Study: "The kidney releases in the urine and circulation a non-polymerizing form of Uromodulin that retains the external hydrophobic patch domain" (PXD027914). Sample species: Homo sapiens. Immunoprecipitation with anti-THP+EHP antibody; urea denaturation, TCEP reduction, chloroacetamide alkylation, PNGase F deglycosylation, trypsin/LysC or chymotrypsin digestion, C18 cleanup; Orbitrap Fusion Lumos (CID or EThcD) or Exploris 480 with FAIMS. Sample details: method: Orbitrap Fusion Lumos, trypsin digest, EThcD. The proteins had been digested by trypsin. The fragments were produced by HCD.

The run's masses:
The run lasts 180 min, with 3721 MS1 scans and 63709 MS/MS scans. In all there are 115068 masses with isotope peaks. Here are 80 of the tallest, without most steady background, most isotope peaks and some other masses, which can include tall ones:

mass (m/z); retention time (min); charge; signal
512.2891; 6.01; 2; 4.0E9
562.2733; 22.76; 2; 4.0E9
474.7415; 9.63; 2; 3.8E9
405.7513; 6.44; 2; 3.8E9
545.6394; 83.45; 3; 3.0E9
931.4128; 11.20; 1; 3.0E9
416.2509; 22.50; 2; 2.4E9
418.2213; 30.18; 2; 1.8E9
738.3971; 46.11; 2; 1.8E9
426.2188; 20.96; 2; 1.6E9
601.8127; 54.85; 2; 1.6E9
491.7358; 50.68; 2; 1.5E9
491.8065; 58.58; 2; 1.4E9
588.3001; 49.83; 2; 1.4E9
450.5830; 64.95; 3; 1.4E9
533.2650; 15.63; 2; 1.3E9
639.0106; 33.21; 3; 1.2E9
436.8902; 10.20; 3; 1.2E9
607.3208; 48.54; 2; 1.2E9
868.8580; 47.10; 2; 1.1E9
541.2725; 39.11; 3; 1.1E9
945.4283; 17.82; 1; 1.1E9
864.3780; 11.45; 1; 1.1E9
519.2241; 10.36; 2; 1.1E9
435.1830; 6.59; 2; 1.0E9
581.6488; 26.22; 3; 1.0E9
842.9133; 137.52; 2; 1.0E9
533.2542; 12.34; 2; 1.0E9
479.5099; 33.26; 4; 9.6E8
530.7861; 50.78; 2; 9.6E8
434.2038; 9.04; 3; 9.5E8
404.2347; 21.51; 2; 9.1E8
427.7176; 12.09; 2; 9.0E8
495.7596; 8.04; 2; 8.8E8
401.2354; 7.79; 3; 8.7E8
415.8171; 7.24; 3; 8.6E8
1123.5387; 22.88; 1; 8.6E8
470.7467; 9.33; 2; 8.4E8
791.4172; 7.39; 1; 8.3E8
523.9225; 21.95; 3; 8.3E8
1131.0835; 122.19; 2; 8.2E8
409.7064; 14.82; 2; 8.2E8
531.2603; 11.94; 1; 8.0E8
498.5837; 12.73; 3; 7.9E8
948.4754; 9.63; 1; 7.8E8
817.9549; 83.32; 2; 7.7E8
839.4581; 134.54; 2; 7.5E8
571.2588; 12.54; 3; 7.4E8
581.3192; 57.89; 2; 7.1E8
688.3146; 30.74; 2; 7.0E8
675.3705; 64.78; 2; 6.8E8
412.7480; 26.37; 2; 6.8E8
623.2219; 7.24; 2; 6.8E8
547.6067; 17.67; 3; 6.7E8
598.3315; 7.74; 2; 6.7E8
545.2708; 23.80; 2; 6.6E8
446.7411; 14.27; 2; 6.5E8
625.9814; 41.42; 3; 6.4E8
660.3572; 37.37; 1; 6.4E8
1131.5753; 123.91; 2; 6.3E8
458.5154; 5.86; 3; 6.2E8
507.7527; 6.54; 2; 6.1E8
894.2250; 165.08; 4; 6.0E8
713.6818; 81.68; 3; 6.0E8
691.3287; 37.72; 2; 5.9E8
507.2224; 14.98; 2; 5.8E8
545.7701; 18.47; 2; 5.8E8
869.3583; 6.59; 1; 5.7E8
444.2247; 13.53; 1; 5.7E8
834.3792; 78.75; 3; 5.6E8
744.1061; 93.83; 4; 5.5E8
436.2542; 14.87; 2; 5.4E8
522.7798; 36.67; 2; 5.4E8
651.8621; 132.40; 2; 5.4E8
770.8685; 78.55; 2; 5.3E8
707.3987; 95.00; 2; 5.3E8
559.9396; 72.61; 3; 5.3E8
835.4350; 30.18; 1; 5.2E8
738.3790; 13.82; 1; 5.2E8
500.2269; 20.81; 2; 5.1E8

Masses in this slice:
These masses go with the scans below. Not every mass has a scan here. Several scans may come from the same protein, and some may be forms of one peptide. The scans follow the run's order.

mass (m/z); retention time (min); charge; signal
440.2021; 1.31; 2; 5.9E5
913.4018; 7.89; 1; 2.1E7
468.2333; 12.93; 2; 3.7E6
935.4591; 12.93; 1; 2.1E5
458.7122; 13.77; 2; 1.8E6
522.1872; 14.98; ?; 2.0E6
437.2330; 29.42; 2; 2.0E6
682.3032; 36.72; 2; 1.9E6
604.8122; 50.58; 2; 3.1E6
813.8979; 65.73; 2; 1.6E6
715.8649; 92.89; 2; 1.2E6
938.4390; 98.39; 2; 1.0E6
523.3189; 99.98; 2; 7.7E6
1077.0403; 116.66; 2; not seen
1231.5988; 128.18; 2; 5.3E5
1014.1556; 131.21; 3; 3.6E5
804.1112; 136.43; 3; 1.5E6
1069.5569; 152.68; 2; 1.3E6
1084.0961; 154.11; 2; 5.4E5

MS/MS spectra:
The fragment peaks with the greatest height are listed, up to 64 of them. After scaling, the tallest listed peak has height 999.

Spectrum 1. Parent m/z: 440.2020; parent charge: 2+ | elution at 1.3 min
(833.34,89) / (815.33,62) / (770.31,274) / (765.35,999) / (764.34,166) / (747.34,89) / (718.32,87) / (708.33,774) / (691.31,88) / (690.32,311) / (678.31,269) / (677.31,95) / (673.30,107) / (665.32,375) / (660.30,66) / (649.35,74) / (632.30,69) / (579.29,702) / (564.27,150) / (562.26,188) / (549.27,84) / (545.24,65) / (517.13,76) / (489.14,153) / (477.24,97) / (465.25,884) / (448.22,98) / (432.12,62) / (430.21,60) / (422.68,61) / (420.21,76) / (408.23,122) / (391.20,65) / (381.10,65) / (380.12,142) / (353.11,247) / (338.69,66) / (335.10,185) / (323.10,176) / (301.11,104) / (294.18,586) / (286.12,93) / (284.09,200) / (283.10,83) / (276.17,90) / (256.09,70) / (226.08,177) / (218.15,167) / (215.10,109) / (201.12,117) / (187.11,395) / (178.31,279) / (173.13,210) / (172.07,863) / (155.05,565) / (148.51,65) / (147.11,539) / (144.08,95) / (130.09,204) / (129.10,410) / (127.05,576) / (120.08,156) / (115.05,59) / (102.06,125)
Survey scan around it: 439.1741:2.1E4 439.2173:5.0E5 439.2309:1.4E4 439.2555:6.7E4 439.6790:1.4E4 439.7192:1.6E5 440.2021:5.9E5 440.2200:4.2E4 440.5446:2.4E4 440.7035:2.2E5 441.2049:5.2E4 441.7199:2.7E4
Proposed peptide: GNENGNFK, 99%
Interpreted peaks:
m/z 465.25: y4
m/z 172.07: b2
m/z 708.33: y6
m/z 579.29: y5
m/z 294.18: y2
m/z 155.05: b2-NH3
m/z 147.11: y1
m/z 129.10: y1-H2O
m/z 690.32: y6-H2O
m/z 130.09: y1-NH3
m/z 284.09: b3-NH3
m/z 562.26: y5-NH3
m/z 120.08: Imm-F
m/z 102.06: Imm-E
m/z 408.23: y3
m/z 301.11: b3
m/z 448.22: y4-NH3
m/z 144.08: a2
m/z 286.12: internal NGN
m/z 276.17: y2-H2O
m/z 691.31: y6-NH3
m/z 283.10: b3-H2O
m/z 391.20: y3-NH3

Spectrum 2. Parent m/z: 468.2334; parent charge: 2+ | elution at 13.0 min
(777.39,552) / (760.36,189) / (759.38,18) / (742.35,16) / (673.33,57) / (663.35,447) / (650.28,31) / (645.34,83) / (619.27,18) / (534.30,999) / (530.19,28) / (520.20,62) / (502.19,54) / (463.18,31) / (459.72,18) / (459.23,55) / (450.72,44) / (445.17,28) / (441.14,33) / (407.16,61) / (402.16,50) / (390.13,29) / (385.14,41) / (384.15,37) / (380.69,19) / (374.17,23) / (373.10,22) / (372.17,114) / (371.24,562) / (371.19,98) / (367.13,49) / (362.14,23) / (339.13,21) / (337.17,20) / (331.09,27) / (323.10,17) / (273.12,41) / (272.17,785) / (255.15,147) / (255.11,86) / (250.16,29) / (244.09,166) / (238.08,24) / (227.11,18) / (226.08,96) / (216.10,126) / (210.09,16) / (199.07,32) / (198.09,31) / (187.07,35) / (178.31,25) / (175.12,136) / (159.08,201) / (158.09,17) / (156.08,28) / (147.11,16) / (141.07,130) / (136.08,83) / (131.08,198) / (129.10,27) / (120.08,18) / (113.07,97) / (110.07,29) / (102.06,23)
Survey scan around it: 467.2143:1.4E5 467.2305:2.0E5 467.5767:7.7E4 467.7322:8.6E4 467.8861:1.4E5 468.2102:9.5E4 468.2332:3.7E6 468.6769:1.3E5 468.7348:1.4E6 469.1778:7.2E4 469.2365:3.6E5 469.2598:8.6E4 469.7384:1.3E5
Proposed peptide: GTNEYVPR, 99%
Interpreted peaks:
m/z 534.30: y4
m/z 272.17: y2
m/z 371.24: y3
m/z 777.39: y6
m/z 663.35: y5
m/z 159.08: b2
m/z 131.08: a2
m/z 760.36: y6-NH3
m/z 244.09: internal NE
m/z 255.15: y2-NH3
m/z 175.12: y1
m/z 141.07: b2-H2O
m/z 216.10: internal TN
m/z 226.08: internal NE-H2O
m/z 255.11: b3-H2O
m/z 136.08: Imm-Y
m/z 645.34: y5-H2O
m/z 407.16: internal NEY
m/z 459.23: prec-H2O²⁺
m/z 402.16: b4
m/z 273.12: b3
m/z 385.14: b4-NH3
m/z 384.15: b4-H2O
m/z 198.09: internal TN-H2O
m/z 102.06: Imm-E
m/z 374.17: a4
m/z 380.69: y6-NH3²⁺
m/z 759.38: y6-H2O
m/z 459.72: prec-NH3²⁺
m/z 158.09: y1-NH3

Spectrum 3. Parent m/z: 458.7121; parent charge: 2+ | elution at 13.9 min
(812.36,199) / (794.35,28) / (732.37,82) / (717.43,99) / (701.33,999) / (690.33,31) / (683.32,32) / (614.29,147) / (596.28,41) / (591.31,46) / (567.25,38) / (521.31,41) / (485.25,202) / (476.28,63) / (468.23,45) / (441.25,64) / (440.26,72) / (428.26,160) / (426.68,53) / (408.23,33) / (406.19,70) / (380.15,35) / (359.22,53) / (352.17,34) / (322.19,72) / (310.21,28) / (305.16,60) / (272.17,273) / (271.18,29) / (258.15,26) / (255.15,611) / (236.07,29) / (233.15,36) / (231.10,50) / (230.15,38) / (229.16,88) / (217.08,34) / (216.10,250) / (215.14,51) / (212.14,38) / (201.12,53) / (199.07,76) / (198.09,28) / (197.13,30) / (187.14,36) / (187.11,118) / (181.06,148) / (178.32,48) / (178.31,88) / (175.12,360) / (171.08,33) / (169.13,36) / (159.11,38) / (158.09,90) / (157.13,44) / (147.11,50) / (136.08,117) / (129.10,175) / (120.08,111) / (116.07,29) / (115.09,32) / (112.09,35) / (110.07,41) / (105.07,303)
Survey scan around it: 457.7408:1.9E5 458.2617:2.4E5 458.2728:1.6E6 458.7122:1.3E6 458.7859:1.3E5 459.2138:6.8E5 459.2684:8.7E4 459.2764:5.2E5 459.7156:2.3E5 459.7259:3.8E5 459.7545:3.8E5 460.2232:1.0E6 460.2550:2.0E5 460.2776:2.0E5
Proposed peptide: SQSEYFR, 98%
Interpreted peaks:
m/z 701.33: y5
m/z 175.12: y1
m/z 216.10: b2
m/z 485.25: y3
m/z 812.36: y6-NH3
m/z 614.29: y4
m/z 136.08: Imm-Y
m/z 120.08: Imm-F
m/z 158.09: y1-NH3
m/z 199.07: b2-NH3
m/z 322.19: y2
m/z 406.19: y6-H2O²⁺
m/z 305.16: y2-NH3
m/z 468.23: y3-NH3
m/z 596.28: y4-H2O
m/z 380.15: internal SEY
m/z 112.09: Imm-R-NH3
m/z 217.08: internal SE
m/z 683.32: y5-H2O
m/z 198.09: b2-H2O

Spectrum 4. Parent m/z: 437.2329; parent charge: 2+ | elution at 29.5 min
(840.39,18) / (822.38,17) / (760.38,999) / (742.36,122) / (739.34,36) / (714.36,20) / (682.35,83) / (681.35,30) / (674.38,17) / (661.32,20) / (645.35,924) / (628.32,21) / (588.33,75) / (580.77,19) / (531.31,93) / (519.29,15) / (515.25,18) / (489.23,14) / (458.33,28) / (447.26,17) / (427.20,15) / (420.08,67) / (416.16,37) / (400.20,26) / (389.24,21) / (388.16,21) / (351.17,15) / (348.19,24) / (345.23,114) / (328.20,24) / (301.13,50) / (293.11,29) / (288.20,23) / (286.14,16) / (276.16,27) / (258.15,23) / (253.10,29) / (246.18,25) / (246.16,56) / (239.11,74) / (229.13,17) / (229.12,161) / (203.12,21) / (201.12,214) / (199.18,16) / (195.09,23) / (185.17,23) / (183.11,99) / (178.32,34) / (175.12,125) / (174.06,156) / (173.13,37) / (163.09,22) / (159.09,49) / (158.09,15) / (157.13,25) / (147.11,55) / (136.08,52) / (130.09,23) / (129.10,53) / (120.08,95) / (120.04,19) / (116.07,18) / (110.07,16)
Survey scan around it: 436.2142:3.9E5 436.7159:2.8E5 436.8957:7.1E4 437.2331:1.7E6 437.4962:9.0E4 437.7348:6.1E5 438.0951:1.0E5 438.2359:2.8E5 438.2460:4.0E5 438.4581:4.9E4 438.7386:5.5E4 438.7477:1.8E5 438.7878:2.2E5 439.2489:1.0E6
Proposed peptide: IDGGWVAR, 99%
Interpreted peaks:
m/z 760.38: y7
m/z 645.35: y6
m/z 201.12: a2
m/z 229.12: b2
m/z 175.12: y1
m/z 742.36: y7-H2O
m/z 345.23: y3
m/z 531.31: y4
m/z 588.33: y5
m/z 246.16: y2
m/z 301.13: internal GGW
m/z 159.09: Imm-W
m/z 416.16: internal DGGW
m/z 400.20: internal GGWV
m/z 328.20: y3-NH3
m/z 258.15: a3
m/z 628.32: y6-NH3
m/z 229.13: y2-NH3
m/z 286.14: b3
m/z 158.09: y1-NH3

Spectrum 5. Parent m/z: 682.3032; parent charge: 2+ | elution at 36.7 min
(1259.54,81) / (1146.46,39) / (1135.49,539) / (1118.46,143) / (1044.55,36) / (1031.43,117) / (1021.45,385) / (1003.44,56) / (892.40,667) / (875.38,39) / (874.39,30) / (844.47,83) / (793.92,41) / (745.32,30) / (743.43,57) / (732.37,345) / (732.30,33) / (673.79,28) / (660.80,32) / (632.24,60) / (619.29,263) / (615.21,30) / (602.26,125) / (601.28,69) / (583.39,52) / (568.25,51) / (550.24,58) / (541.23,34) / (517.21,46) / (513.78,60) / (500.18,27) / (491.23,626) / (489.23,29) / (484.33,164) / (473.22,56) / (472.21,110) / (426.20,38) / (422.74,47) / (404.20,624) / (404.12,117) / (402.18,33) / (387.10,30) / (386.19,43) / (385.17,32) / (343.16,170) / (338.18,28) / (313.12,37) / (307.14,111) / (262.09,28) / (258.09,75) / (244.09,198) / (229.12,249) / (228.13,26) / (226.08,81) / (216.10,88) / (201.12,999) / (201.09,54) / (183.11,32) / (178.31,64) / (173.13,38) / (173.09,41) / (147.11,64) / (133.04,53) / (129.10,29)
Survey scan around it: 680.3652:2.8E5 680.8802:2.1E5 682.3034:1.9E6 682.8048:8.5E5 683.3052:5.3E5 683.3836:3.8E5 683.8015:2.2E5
Proposed peptide: DINEC[Carbamidomethyl]LQSPC[Carbamidomethyl]K, 99%
Interpreted peaks:
m/z 201.12: a2
m/z 892.40: y7
m/z 491.23: y4
m/z 404.20: y3
m/z 1135.49: y9
m/z 1021.45: y8
m/z 732.37: y6
m/z 619.29: y5
m/z 229.12: b2
m/z 244.09: internal NE
m/z 343.16: b3
m/z 1118.46: y9-NH3
m/z 602.26: y5-NH3
m/z 404.12: internal NEC[Carbamidomethyl]
m/z 307.14: y2
m/z 472.21: b4
m/z 216.10: internal QS
m/z 226.08: internal NE-H2O
m/z 258.09: internal PC[Carbamidomethyl]
m/z 601.28: y5-H2O
m/z 147.11: y1
m/z 632.24: b5
m/z 473.22: y4-H2O
m/z 1003.44: y8-H2O
m/z 133.04: Imm-C(cam)
m/z 568.25: y9²⁺
m/z 517.21: internal INEC[Carbamidomethyl]
m/z 386.19: y3-H2O
m/z 875.38: y7-NH3
m/z 402.18: internal C[Carbamidomethyl]LQ
m/z 745.32: b6
m/z 615.21: b5-NH3
m/z 874.39: y7-H2O
m/z 129.10: y1-H2O
m/z 673.79: prec-NH3²⁺
m/z 228.13: internal IN

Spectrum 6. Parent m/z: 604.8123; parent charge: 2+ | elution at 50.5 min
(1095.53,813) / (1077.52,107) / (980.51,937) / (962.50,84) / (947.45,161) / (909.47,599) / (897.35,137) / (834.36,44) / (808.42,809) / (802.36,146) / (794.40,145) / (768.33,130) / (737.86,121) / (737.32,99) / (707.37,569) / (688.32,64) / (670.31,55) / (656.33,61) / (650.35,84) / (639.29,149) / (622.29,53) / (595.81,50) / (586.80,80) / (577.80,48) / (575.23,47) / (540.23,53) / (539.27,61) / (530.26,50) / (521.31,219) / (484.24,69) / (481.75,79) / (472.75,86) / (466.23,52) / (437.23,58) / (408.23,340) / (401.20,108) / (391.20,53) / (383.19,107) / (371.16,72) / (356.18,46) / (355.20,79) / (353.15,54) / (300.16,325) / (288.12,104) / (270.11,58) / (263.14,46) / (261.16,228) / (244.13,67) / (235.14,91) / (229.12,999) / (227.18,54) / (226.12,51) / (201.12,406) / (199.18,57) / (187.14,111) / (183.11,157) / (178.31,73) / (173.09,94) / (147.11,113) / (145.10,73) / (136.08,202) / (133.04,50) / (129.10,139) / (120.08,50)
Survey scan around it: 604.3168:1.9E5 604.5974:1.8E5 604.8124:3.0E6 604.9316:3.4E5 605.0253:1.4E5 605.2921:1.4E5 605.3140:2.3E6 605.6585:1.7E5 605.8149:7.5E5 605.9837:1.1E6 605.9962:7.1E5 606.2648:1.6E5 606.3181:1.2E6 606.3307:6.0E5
Proposed peptide: IN[Deamidated]ATTGEIFNK, 99%
Interpreted peaks:
m/z 229.12: b2
m/z 980.51: y9
m/z 1095.53: y10
m/z 808.42: y7
m/z 909.47: y8
m/z 707.37: y6
m/z 201.12: a2
m/z 408.23: y3
m/z 300.16: b3
m/z 261.16: y2
m/z 521.31: y4
m/z 129.10: y1-H2O
m/z 147.11: y1
m/z 401.20: b4
m/z 383.19: b4-H2O
m/z 1077.52: y10-H2O
m/z 288.12: internal N[Deamidated]AT
m/z 173.09: internal AT
m/z 650.35: y5
m/z 962.50: y9-H2O
m/z 481.75: y9-H2O²⁺
m/z 145.10: internal AT-CO
m/z 484.24: b5-H2O
m/z 244.13: y2-NH3
m/z 688.32: b7
m/z 539.27: y10-H2O²⁺
m/z 270.11: internal N[Deamidated]AT-H2O
m/z 670.31: b7-H2O
m/z 391.20: y3-NH3
m/z 120.08: Imm-F
m/z 595.81: prec-H2O²⁺

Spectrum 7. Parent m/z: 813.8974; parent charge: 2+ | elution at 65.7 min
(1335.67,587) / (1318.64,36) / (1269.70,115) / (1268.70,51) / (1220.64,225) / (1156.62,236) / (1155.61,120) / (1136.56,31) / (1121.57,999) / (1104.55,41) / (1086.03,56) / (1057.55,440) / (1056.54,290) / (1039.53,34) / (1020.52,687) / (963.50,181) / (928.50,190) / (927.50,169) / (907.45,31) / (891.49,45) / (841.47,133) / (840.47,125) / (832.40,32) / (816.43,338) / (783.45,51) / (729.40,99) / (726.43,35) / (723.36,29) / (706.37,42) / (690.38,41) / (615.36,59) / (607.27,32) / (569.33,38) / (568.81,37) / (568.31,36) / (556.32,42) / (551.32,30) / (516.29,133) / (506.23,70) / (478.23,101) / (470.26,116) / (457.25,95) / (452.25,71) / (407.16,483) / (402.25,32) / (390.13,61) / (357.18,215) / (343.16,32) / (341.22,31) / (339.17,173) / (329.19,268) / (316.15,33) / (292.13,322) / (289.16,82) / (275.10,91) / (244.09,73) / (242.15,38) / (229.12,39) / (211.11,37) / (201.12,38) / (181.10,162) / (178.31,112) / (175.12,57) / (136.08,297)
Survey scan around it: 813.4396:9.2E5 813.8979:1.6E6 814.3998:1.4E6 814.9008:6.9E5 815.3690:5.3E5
Proposed peptide: YQN[Deamidated]VTGFSNVNINR, 99%
Interpreted peaks:
m/z 1121.57: y10
m/z 1020.52: y9
m/z 1335.67: y12
m/z 407.16: b3
m/z 816.43: y7
m/z 292.13: b2
m/z 136.08: Imm-Y
m/z 1220.64: y11
m/z 963.50: y8
m/z 516.29: y4
m/z 478.23: a4
m/z 729.40: y6
m/z 275.10: b2-NH3
m/z 289.16: y2
m/z 244.09: internal QN[Deamidated]
m/z 506.23: b4
m/z 390.13: b3-NH3
m/z 615.36: y5
m/z 175.12: y1
m/z 1104.55: y10-NH3
m/z 201.12: internal VT
m/z 1318.64: y12-NH3
m/z 316.15: internal N[Deamidated]VT
m/z 343.16: internal QN[Deamidated]V
m/z 402.25: y3
m/z 607.27: b5
m/z 723.36: y13-H2O²⁺

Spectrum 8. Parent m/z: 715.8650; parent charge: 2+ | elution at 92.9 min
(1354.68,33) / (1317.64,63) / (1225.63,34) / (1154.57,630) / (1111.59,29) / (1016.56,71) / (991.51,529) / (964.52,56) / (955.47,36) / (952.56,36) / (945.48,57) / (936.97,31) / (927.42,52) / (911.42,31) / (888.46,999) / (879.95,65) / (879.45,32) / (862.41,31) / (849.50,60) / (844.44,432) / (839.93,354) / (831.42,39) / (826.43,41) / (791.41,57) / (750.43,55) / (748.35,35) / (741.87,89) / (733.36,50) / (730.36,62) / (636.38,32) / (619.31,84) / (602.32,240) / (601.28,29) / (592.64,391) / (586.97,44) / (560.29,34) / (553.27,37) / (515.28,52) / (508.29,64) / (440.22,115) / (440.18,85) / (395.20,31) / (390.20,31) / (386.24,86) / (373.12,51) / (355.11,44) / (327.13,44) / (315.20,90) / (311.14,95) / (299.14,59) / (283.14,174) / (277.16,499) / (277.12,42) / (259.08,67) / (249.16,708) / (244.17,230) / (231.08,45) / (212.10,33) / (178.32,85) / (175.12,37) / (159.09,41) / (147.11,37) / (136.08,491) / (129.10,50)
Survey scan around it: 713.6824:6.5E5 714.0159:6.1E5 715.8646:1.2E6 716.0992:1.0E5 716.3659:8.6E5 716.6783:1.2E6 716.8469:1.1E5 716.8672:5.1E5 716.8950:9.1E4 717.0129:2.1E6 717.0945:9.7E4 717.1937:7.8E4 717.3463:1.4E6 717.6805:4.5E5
Proposed peptide: LYYFEISEAAPK, 99%
Interpreted peaks:
m/z 249.16: a2
m/z 1154.57: y10
m/z 991.51: y9
m/z 277.16: b2
m/z 136.08: Imm-Y
m/z 844.44: y8
m/z 602.32: y6
m/z 244.17: y2
m/z 283.14: internal YF-CO
m/z 440.22: b3
m/z 311.14: internal YF
m/z 315.20: y3
m/z 386.24: y4
m/z 440.18: internal YFE
m/z 1317.64: y11
m/z 299.14: internal YY-CO
m/z 515.28: y5
m/z 129.10: y1-H2O
m/z 327.13: internal YY
m/z 277.12: internal FE
m/z 826.43: y8-H2O
m/z 553.27: internal YFEI
m/z 147.11: y1
m/z 390.20: internal FEI

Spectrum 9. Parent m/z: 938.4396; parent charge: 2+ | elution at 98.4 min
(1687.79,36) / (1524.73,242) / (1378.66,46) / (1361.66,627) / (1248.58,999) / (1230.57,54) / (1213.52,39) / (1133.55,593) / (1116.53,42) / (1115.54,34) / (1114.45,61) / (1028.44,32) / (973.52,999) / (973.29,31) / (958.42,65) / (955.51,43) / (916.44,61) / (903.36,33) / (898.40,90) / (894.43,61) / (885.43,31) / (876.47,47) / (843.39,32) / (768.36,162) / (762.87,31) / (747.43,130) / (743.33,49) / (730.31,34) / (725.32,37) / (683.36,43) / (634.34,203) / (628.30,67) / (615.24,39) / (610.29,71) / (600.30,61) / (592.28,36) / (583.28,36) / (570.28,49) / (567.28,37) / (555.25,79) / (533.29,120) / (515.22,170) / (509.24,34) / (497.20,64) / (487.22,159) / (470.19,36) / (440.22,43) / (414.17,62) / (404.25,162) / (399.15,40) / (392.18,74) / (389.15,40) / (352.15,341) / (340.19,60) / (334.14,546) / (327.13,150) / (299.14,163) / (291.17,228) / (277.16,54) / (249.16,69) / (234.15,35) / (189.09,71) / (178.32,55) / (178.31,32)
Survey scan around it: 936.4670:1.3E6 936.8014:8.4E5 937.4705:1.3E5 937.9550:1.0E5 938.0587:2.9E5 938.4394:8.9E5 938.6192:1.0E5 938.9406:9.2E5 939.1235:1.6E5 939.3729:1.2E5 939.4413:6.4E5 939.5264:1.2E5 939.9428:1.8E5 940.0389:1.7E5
Proposed peptide: TSYYLDC[Carbamidomethyl]PELTEIGSK, 99%
Interpreted peaks:
m/z 1248.58: y11
m/z 973.52: y9
m/z 1361.66: y12
m/z 1133.55: y10
m/z 334.14: b3-H2O
m/z 352.15: b3
m/z 1524.73: y13
m/z 291.17: y3
m/z 634.34: y6
m/z 515.22: b4
m/z 299.14: internal YY-CO
m/z 404.25: y4
m/z 487.22: a4
m/z 327.13: internal YY
m/z 747.43: y7
m/z 533.29: y5
m/z 555.25: internal YYLD
m/z 392.18: internal YLD
m/z 189.09: b2
m/z 610.29: b5-H2O
m/z 249.16: internal YL-CO
m/z 628.30: b5
m/z 497.20: b4-H2O
m/z 414.17: internal SYY
m/z 600.30: a5
m/z 340.19: internal PEL
m/z 277.16: internal YL
m/z 1230.57: y11-H2O
m/z 570.28: internal PELTE
m/z 743.33: b6
m/z 876.47: y8
m/z 955.51: y9-H2O
m/z 440.22: internal YYL
m/z 683.36: internal PELTEI
m/z 1116.53: y10-NH3
m/z 389.15: internal LDC[Carbamidomethyl]
m/z 725.32: b6-H2O
m/z 567.28: y10²⁺
m/z 1687.79: y14
m/z 234.15: y2
m/z 1115.54: y10-H2O
m/z 903.36: b7
m/z 762.87: y13²⁺

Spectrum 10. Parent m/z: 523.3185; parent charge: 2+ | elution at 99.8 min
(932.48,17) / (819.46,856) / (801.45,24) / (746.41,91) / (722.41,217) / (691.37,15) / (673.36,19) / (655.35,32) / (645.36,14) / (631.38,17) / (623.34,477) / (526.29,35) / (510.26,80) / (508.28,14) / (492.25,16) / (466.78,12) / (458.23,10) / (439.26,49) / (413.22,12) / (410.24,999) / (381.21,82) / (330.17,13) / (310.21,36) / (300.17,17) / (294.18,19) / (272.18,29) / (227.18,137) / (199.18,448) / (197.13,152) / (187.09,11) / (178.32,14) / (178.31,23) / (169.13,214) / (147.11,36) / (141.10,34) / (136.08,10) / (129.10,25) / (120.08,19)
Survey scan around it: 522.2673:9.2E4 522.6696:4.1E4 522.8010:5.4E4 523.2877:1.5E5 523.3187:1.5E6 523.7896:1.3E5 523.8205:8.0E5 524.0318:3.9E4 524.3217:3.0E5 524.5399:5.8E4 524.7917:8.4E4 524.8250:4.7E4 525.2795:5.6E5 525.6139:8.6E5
Proposed peptide: unknown

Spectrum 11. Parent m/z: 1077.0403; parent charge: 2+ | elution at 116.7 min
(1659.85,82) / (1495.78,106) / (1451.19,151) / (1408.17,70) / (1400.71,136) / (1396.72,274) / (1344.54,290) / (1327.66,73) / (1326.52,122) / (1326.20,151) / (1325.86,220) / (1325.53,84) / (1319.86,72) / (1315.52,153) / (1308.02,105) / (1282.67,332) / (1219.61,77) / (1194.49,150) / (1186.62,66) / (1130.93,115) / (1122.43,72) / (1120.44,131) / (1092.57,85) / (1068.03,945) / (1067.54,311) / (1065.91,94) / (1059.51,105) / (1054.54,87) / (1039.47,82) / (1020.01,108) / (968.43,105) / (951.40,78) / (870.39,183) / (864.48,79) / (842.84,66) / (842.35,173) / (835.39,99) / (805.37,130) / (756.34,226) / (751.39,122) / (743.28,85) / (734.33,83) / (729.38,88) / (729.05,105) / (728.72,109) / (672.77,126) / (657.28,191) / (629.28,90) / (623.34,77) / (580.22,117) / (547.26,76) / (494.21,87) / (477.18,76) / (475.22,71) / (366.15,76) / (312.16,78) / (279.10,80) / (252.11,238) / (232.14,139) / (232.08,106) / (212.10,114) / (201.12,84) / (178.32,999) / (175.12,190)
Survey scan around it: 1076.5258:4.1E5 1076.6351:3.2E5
Proposed peptide: NHNQYVNPSGVATFFESIK picked at isotope +1, 85% or something else, 15%
Interpreted peaks:
m/z 1282.67: y12
m/z 1396.72: y13
m/z 252.11: b2
m/z 756.34: b6
m/z 657.28: b5
m/z 870.39: b7
m/z 1495.78: y14
m/z 629.28: a5
m/z 494.21: b4
m/z 623.34: y5
m/z 477.18: b4-NH3
m/z 366.15: b3

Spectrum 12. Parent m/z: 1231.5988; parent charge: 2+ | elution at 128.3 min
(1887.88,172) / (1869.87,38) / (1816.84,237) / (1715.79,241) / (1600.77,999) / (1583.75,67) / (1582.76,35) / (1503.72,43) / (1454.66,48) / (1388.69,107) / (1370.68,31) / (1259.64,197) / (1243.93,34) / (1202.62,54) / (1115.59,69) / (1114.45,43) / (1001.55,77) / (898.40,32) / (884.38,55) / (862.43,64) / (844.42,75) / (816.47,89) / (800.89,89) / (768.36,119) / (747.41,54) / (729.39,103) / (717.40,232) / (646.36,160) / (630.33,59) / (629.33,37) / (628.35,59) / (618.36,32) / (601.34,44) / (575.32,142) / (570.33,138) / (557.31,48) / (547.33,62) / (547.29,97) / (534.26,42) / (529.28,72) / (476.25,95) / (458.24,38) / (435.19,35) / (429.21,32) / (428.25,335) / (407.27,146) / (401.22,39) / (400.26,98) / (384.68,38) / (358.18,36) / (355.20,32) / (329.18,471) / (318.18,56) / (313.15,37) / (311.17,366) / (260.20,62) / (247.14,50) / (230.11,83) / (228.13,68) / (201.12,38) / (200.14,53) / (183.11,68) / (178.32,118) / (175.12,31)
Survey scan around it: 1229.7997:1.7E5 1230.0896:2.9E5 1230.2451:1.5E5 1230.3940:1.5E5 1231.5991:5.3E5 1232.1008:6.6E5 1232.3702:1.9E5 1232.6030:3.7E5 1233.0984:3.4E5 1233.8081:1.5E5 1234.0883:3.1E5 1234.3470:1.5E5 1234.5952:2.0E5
Proposed peptide: VTQVFATDPDEGSNGQVFYFIK, 99%
Interpreted peaks:
m/z 1600.77: y14
m/z 329.18: b3
m/z 311.17: b3-H2O
m/z 428.25: b4
m/z 1715.79: y15
m/z 1816.84: y16
m/z 717.40: y5
m/z 1259.64: y11
m/z 1887.88: y17
m/z 646.36: b6
m/z 407.27: y3
m/z 575.32: b5
m/z 570.33: y4
m/z 1388.69: y12
m/z 729.39: b7-H2O
m/z 400.26: a4
m/z 476.25: internal TQVF
m/z 800.89: y14²⁺
m/z 816.47: y6
m/z 230.11: internal TQ
m/z 1001.55: y8
m/z 844.42: b8-H2O
m/z 1115.59: y9
m/z 183.11: b2-H2O
m/z 228.13: internal QV
m/z 1583.75: y14-NH3
m/z 862.43: b8
m/z 547.33: a5
m/z 260.20: y2
m/z 628.35: b6-H2O
m/z 630.33: y11²⁺
m/z 318.18: internal VFA
m/z 1202.62: y10
m/z 747.41: b7
m/z 200.14: internal QV-CO
m/z 247.14: internal VF
m/z 557.31: b5-H2O
m/z 1503.72: y13
m/z 1869.87: y17-H2O
m/z 201.12: b2
m/z 629.33: b6-NH3
m/z 1582.76: y14-H2O
m/z 435.19: internal FATD
m/z 618.36: a6
m/z 1370.68: y12-H2O

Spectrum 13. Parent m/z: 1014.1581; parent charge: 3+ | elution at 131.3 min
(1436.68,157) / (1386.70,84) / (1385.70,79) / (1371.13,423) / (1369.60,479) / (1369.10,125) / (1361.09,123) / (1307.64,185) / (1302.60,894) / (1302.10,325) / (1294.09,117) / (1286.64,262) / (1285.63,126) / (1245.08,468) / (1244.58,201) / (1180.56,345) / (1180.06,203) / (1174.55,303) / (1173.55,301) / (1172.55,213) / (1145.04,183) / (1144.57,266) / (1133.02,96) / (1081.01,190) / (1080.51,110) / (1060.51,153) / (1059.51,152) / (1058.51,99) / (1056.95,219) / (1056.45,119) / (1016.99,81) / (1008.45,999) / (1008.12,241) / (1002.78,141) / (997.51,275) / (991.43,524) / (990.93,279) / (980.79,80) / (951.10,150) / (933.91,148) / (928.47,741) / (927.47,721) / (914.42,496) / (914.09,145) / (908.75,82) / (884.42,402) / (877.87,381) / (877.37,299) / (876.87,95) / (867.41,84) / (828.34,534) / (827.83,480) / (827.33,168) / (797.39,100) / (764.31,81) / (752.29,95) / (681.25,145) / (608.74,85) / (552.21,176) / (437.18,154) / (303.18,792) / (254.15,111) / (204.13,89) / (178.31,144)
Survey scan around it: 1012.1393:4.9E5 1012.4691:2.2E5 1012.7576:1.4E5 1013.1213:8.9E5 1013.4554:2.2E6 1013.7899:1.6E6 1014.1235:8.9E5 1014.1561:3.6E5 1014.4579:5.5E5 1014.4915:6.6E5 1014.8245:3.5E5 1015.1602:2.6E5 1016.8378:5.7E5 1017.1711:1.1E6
Proposed peptide: VTAIDDKDFGLNSEVEYFISNDNHLGK, 90%
Interpreted peaks:
m/z 884.42: y8
m/z 997.51: y9
m/z 1144.57: y10
m/z 1307.64: y11
m/z 1436.68: y12
m/z 254.15: b3-H2O
m/z 797.39: y7
m/z 204.13: y2
m/z 867.41: b16²⁺

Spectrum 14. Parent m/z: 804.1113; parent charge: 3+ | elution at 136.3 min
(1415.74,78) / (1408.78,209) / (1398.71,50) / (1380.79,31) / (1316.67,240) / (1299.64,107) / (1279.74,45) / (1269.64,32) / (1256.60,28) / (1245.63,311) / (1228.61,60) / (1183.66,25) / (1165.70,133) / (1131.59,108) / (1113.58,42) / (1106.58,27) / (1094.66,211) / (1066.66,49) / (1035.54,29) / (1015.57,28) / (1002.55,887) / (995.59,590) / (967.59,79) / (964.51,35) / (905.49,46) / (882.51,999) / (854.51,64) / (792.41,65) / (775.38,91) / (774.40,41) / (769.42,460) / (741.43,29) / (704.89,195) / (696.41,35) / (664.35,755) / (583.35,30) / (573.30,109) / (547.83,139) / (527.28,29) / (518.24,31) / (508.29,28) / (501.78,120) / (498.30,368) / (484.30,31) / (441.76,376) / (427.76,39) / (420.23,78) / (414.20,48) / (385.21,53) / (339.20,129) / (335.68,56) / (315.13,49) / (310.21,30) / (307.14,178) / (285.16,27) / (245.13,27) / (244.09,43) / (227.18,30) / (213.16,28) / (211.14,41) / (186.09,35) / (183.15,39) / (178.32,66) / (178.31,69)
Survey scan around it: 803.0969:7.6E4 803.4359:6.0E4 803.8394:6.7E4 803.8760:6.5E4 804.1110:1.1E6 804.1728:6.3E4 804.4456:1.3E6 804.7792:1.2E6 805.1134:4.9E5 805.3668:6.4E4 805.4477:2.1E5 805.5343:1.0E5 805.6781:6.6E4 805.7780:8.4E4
Proposed peptide: SRESLPVIIVANEPLQPFLC[Carbamidomethyl]K, 99%
Interpreted peaks:
m/z 882.51: b8
m/z 1002.55: y8
m/z 664.35: y5
m/z 995.59: b9
m/z 769.42: b7
m/z 441.76: b8²⁺
m/z 498.30: b9²⁺
m/z 1245.63: y10
m/z 1316.67: y11
m/z 1094.66: b10
m/z 1408.78: b13
m/z 704.89: b13²⁺
m/z 307.14: y2
m/z 547.83: b10²⁺
m/z 1165.70: b11
m/z 339.20: internal PLQ
m/z 501.78: y8²⁺
m/z 573.30: b5
m/z 1131.59: y9
m/z 1299.64: y11-NH3
m/z 775.38: y6-NH3
m/z 967.59: a9
m/z 1415.74: y12
m/z 420.23: y3
m/z 792.41: y6
m/z 854.51: a8
m/z 1228.61: y10-NH3
m/z 335.68: b6²⁺
m/z 385.21: b7²⁺
m/z 1398.71: y12-NH3
m/z 315.13: internal ANE
m/z 1066.66: a10
m/z 414.20: internal VANE
m/z 905.49: y7
m/z 1279.74: b12
m/z 244.09: internal NE
m/z 1113.58: y9-H2O
m/z 211.14: internal LP
m/z 183.15: internal LP-CO
m/z 186.09: internal AN
m/z 696.41: internal PLQPFL
m/z 518.24: internal PFLC[Carbamidomethyl]
m/z 1380.79: a13
m/z 310.21: internal LPV
m/z 583.35: b11²⁺
m/z 227.18: internal II
m/z 741.43: a7
m/z 213.16: internal VI
m/z 285.16: internal VAN
m/z 245.13: internal PF

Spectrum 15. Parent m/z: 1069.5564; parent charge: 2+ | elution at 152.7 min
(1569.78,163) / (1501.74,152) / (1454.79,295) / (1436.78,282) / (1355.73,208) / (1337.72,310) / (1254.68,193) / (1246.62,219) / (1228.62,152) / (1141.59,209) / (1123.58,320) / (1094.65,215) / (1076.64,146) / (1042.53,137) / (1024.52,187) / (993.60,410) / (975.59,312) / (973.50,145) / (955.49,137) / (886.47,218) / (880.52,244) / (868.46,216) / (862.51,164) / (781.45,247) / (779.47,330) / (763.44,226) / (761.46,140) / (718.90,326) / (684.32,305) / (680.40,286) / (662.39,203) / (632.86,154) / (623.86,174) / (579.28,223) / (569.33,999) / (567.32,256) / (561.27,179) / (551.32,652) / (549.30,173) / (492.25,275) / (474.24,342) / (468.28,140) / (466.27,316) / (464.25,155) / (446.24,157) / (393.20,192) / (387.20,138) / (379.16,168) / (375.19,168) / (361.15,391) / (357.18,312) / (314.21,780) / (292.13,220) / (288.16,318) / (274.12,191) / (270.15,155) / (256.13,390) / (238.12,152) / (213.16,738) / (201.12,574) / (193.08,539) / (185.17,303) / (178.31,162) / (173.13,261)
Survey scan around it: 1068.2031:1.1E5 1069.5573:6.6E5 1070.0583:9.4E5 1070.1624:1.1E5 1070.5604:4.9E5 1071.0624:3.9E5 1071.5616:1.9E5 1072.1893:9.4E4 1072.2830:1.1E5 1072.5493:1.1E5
Proposed peptide: LVTPTPGLTLTC[Carbamidomethyl]TVSGFSLSS, 60% or LVTPTGPLTLTC[Carbamidomethyl]TVSGFSLSS, 35%
Interpreted peaks for the leading candidate:
m/z 314.21: b3
m/z 213.16: b2
m/z 193.08: y2
m/z 993.60: b10
m/z 361.15: internal C[Carbamidomethyl]TV
m/z 256.13: internal TPG
m/z 779.47: b8
m/z 288.16: y3-H2O
m/z 466.27: internal PTPGL
m/z 975.59: b10-H2O
m/z 1337.72: b13-H2O
m/z 684.32: y7
m/z 185.17: a2
m/z 1454.79: b14
m/z 1436.78: b14-H2O
m/z 567.32: internal PTPGLT
m/z 880.52: b9
m/z 579.28: y6-H2O
m/z 292.13: internal SGF
m/z 1094.65: b11
m/z 1355.73: b13
m/z 1254.68: b12
m/z 393.20: y4
m/z 274.12: internal SGF-H2O
m/z 375.19: y4-H2O
m/z 379.16: internal SGFS
m/z 862.51: b9-H2O
m/z 238.12: internal TPG-H2O
m/z 1076.64: b11-H2O
m/z 761.46: b8-H2O

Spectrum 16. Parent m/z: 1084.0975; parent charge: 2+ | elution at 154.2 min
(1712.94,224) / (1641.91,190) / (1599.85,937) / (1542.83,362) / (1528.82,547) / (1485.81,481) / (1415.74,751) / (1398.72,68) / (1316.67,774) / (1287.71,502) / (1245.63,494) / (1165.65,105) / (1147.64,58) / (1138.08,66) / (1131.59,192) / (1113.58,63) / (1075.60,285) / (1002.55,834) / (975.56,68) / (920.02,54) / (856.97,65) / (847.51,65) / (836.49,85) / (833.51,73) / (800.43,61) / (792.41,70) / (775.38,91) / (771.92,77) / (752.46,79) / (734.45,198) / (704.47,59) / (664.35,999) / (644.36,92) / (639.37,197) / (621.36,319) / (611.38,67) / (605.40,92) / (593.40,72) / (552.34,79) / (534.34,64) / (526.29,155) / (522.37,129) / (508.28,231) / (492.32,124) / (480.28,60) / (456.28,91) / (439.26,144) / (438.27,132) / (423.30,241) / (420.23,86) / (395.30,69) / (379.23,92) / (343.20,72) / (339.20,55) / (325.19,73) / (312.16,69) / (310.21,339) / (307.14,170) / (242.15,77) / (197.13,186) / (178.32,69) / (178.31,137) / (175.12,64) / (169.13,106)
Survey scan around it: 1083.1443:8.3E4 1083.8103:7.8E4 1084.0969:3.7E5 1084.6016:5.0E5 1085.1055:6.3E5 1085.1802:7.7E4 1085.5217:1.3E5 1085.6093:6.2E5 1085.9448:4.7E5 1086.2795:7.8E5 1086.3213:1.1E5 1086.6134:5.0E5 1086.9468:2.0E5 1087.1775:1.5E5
Compared with scan 14, the neutral mass is about 243.13 Da lighter. Recurring here: that scan's y3, y5, y6, y8, y9, y10, y11 and y12. Shifted by that mass: that scan's b7 to 526.29 (b5 here), b8 to 639.37 (b6 here), b9 to 752.46 (b7 here), b13 to 1165.65 (b11 here).
Proposed peptide: ESLPVIIVANEPLQPFLC[Carbamidomethyl]K, 99%
Interpreted peaks:
m/z 664.35: y5
m/z 1002.55: y8
m/z 1316.67: y11
m/z 1415.74: y12
m/z 1528.82: y13
m/z 1245.63: y10
m/z 310.21: internal LPV
m/z 621.36: b6-H2O
m/z 423.30: internal LPVI
m/z 508.28: b5-H2O
m/z 734.45: b7-H2O
m/z 639.37: b6
m/z 1131.59: y9
m/z 1641.91: y14
m/z 197.13: internal PV
m/z 307.14: y2
m/z 526.29: b5
m/z 522.37: internal PVIIV
m/z 169.13: internal PV-CO
m/z 1165.65: b11
m/z 775.38: y6-NH3
m/z 420.23: y3
m/z 752.46: b7
m/z 833.51: b8-H2O
m/z 593.40: internal PVIIVA
m/z 792.41: y6
m/z 312.16: b3-H2O
m/z 1398.72: y12-NH3
m/z 611.38: a6
m/z 1113.58: y9-H2O
m/z 1147.64: b11-H2O
m/z 339.20: internal PLQ
Looks chimeric with: QLTLLGGPTPNTGAALEFVLR, charge 2, m/z 1084.61; its peaks: y1 175.12, b2 242.15, b3 343.20, b4 456.28, y4 534.34, y7 847.51, y9 975.56, y12 1287.71, y14 1485.81, y15 1542.83, y16 1599.85, y17 1712.94

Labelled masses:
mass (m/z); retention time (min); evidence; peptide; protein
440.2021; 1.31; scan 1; GNENGNFK; DSC2
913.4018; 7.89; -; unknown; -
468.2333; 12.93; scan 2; GTNEYVPR; FAT4
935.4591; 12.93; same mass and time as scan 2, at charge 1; GTNEYVPR; FAT4
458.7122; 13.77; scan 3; SQSEYFR; FAT4
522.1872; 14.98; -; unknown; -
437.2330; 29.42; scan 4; IDGGWVAR; FAT4
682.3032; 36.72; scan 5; DINEC[Carbamidomethyl]LQSPC[Carbamidomethyl]K; FAT4
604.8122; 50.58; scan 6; IN[Deamidated]ATTGEIFNK; FAT4
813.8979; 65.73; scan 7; YQN[Deamidated]VTGFSNVNINR; FAT4
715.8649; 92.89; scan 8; LYYFEISEAAPK; FAT4
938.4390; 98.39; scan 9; TSYYLDC[Carbamidomethyl]PELTEIGSK; FAT4
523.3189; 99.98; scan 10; unknown; -
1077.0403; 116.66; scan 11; NHNQYVNPSGVATFFESIK picked at isotope +1; FAT4
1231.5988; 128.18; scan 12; VTQVFATDPDEGSNGQVFYFIK; FAT4
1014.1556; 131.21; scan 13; VTAIDDKDFGLNSEVEYFISNDNHLGK; FAT4
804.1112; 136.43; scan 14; SRESLPVIIVANEPLQPFLC[Carbamidomethyl]K; FAT4
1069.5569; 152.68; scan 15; LVTPTPGLTLTC[Carbamidomethyl]TVSGFSLSS (uncertain); -
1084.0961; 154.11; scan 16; ESLPVIIVANEPLQPFLC[Carbamidomethyl]K; FAT4

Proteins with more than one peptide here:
- Scans 2, 3, 4, 5, 6, 7, 8, 9, 11, 12, 13, 14 and 16: 13 peptides of Protocadherin Fat 4 (FAT4, Q6V0I7). These scans cover residues 2875-2930, 2935-2948, 3005-3031, 3167-3174, 3290-3297, 3302-3313, 3769-3787, 3829-3849 and 3900-3910 of its 4981 residues.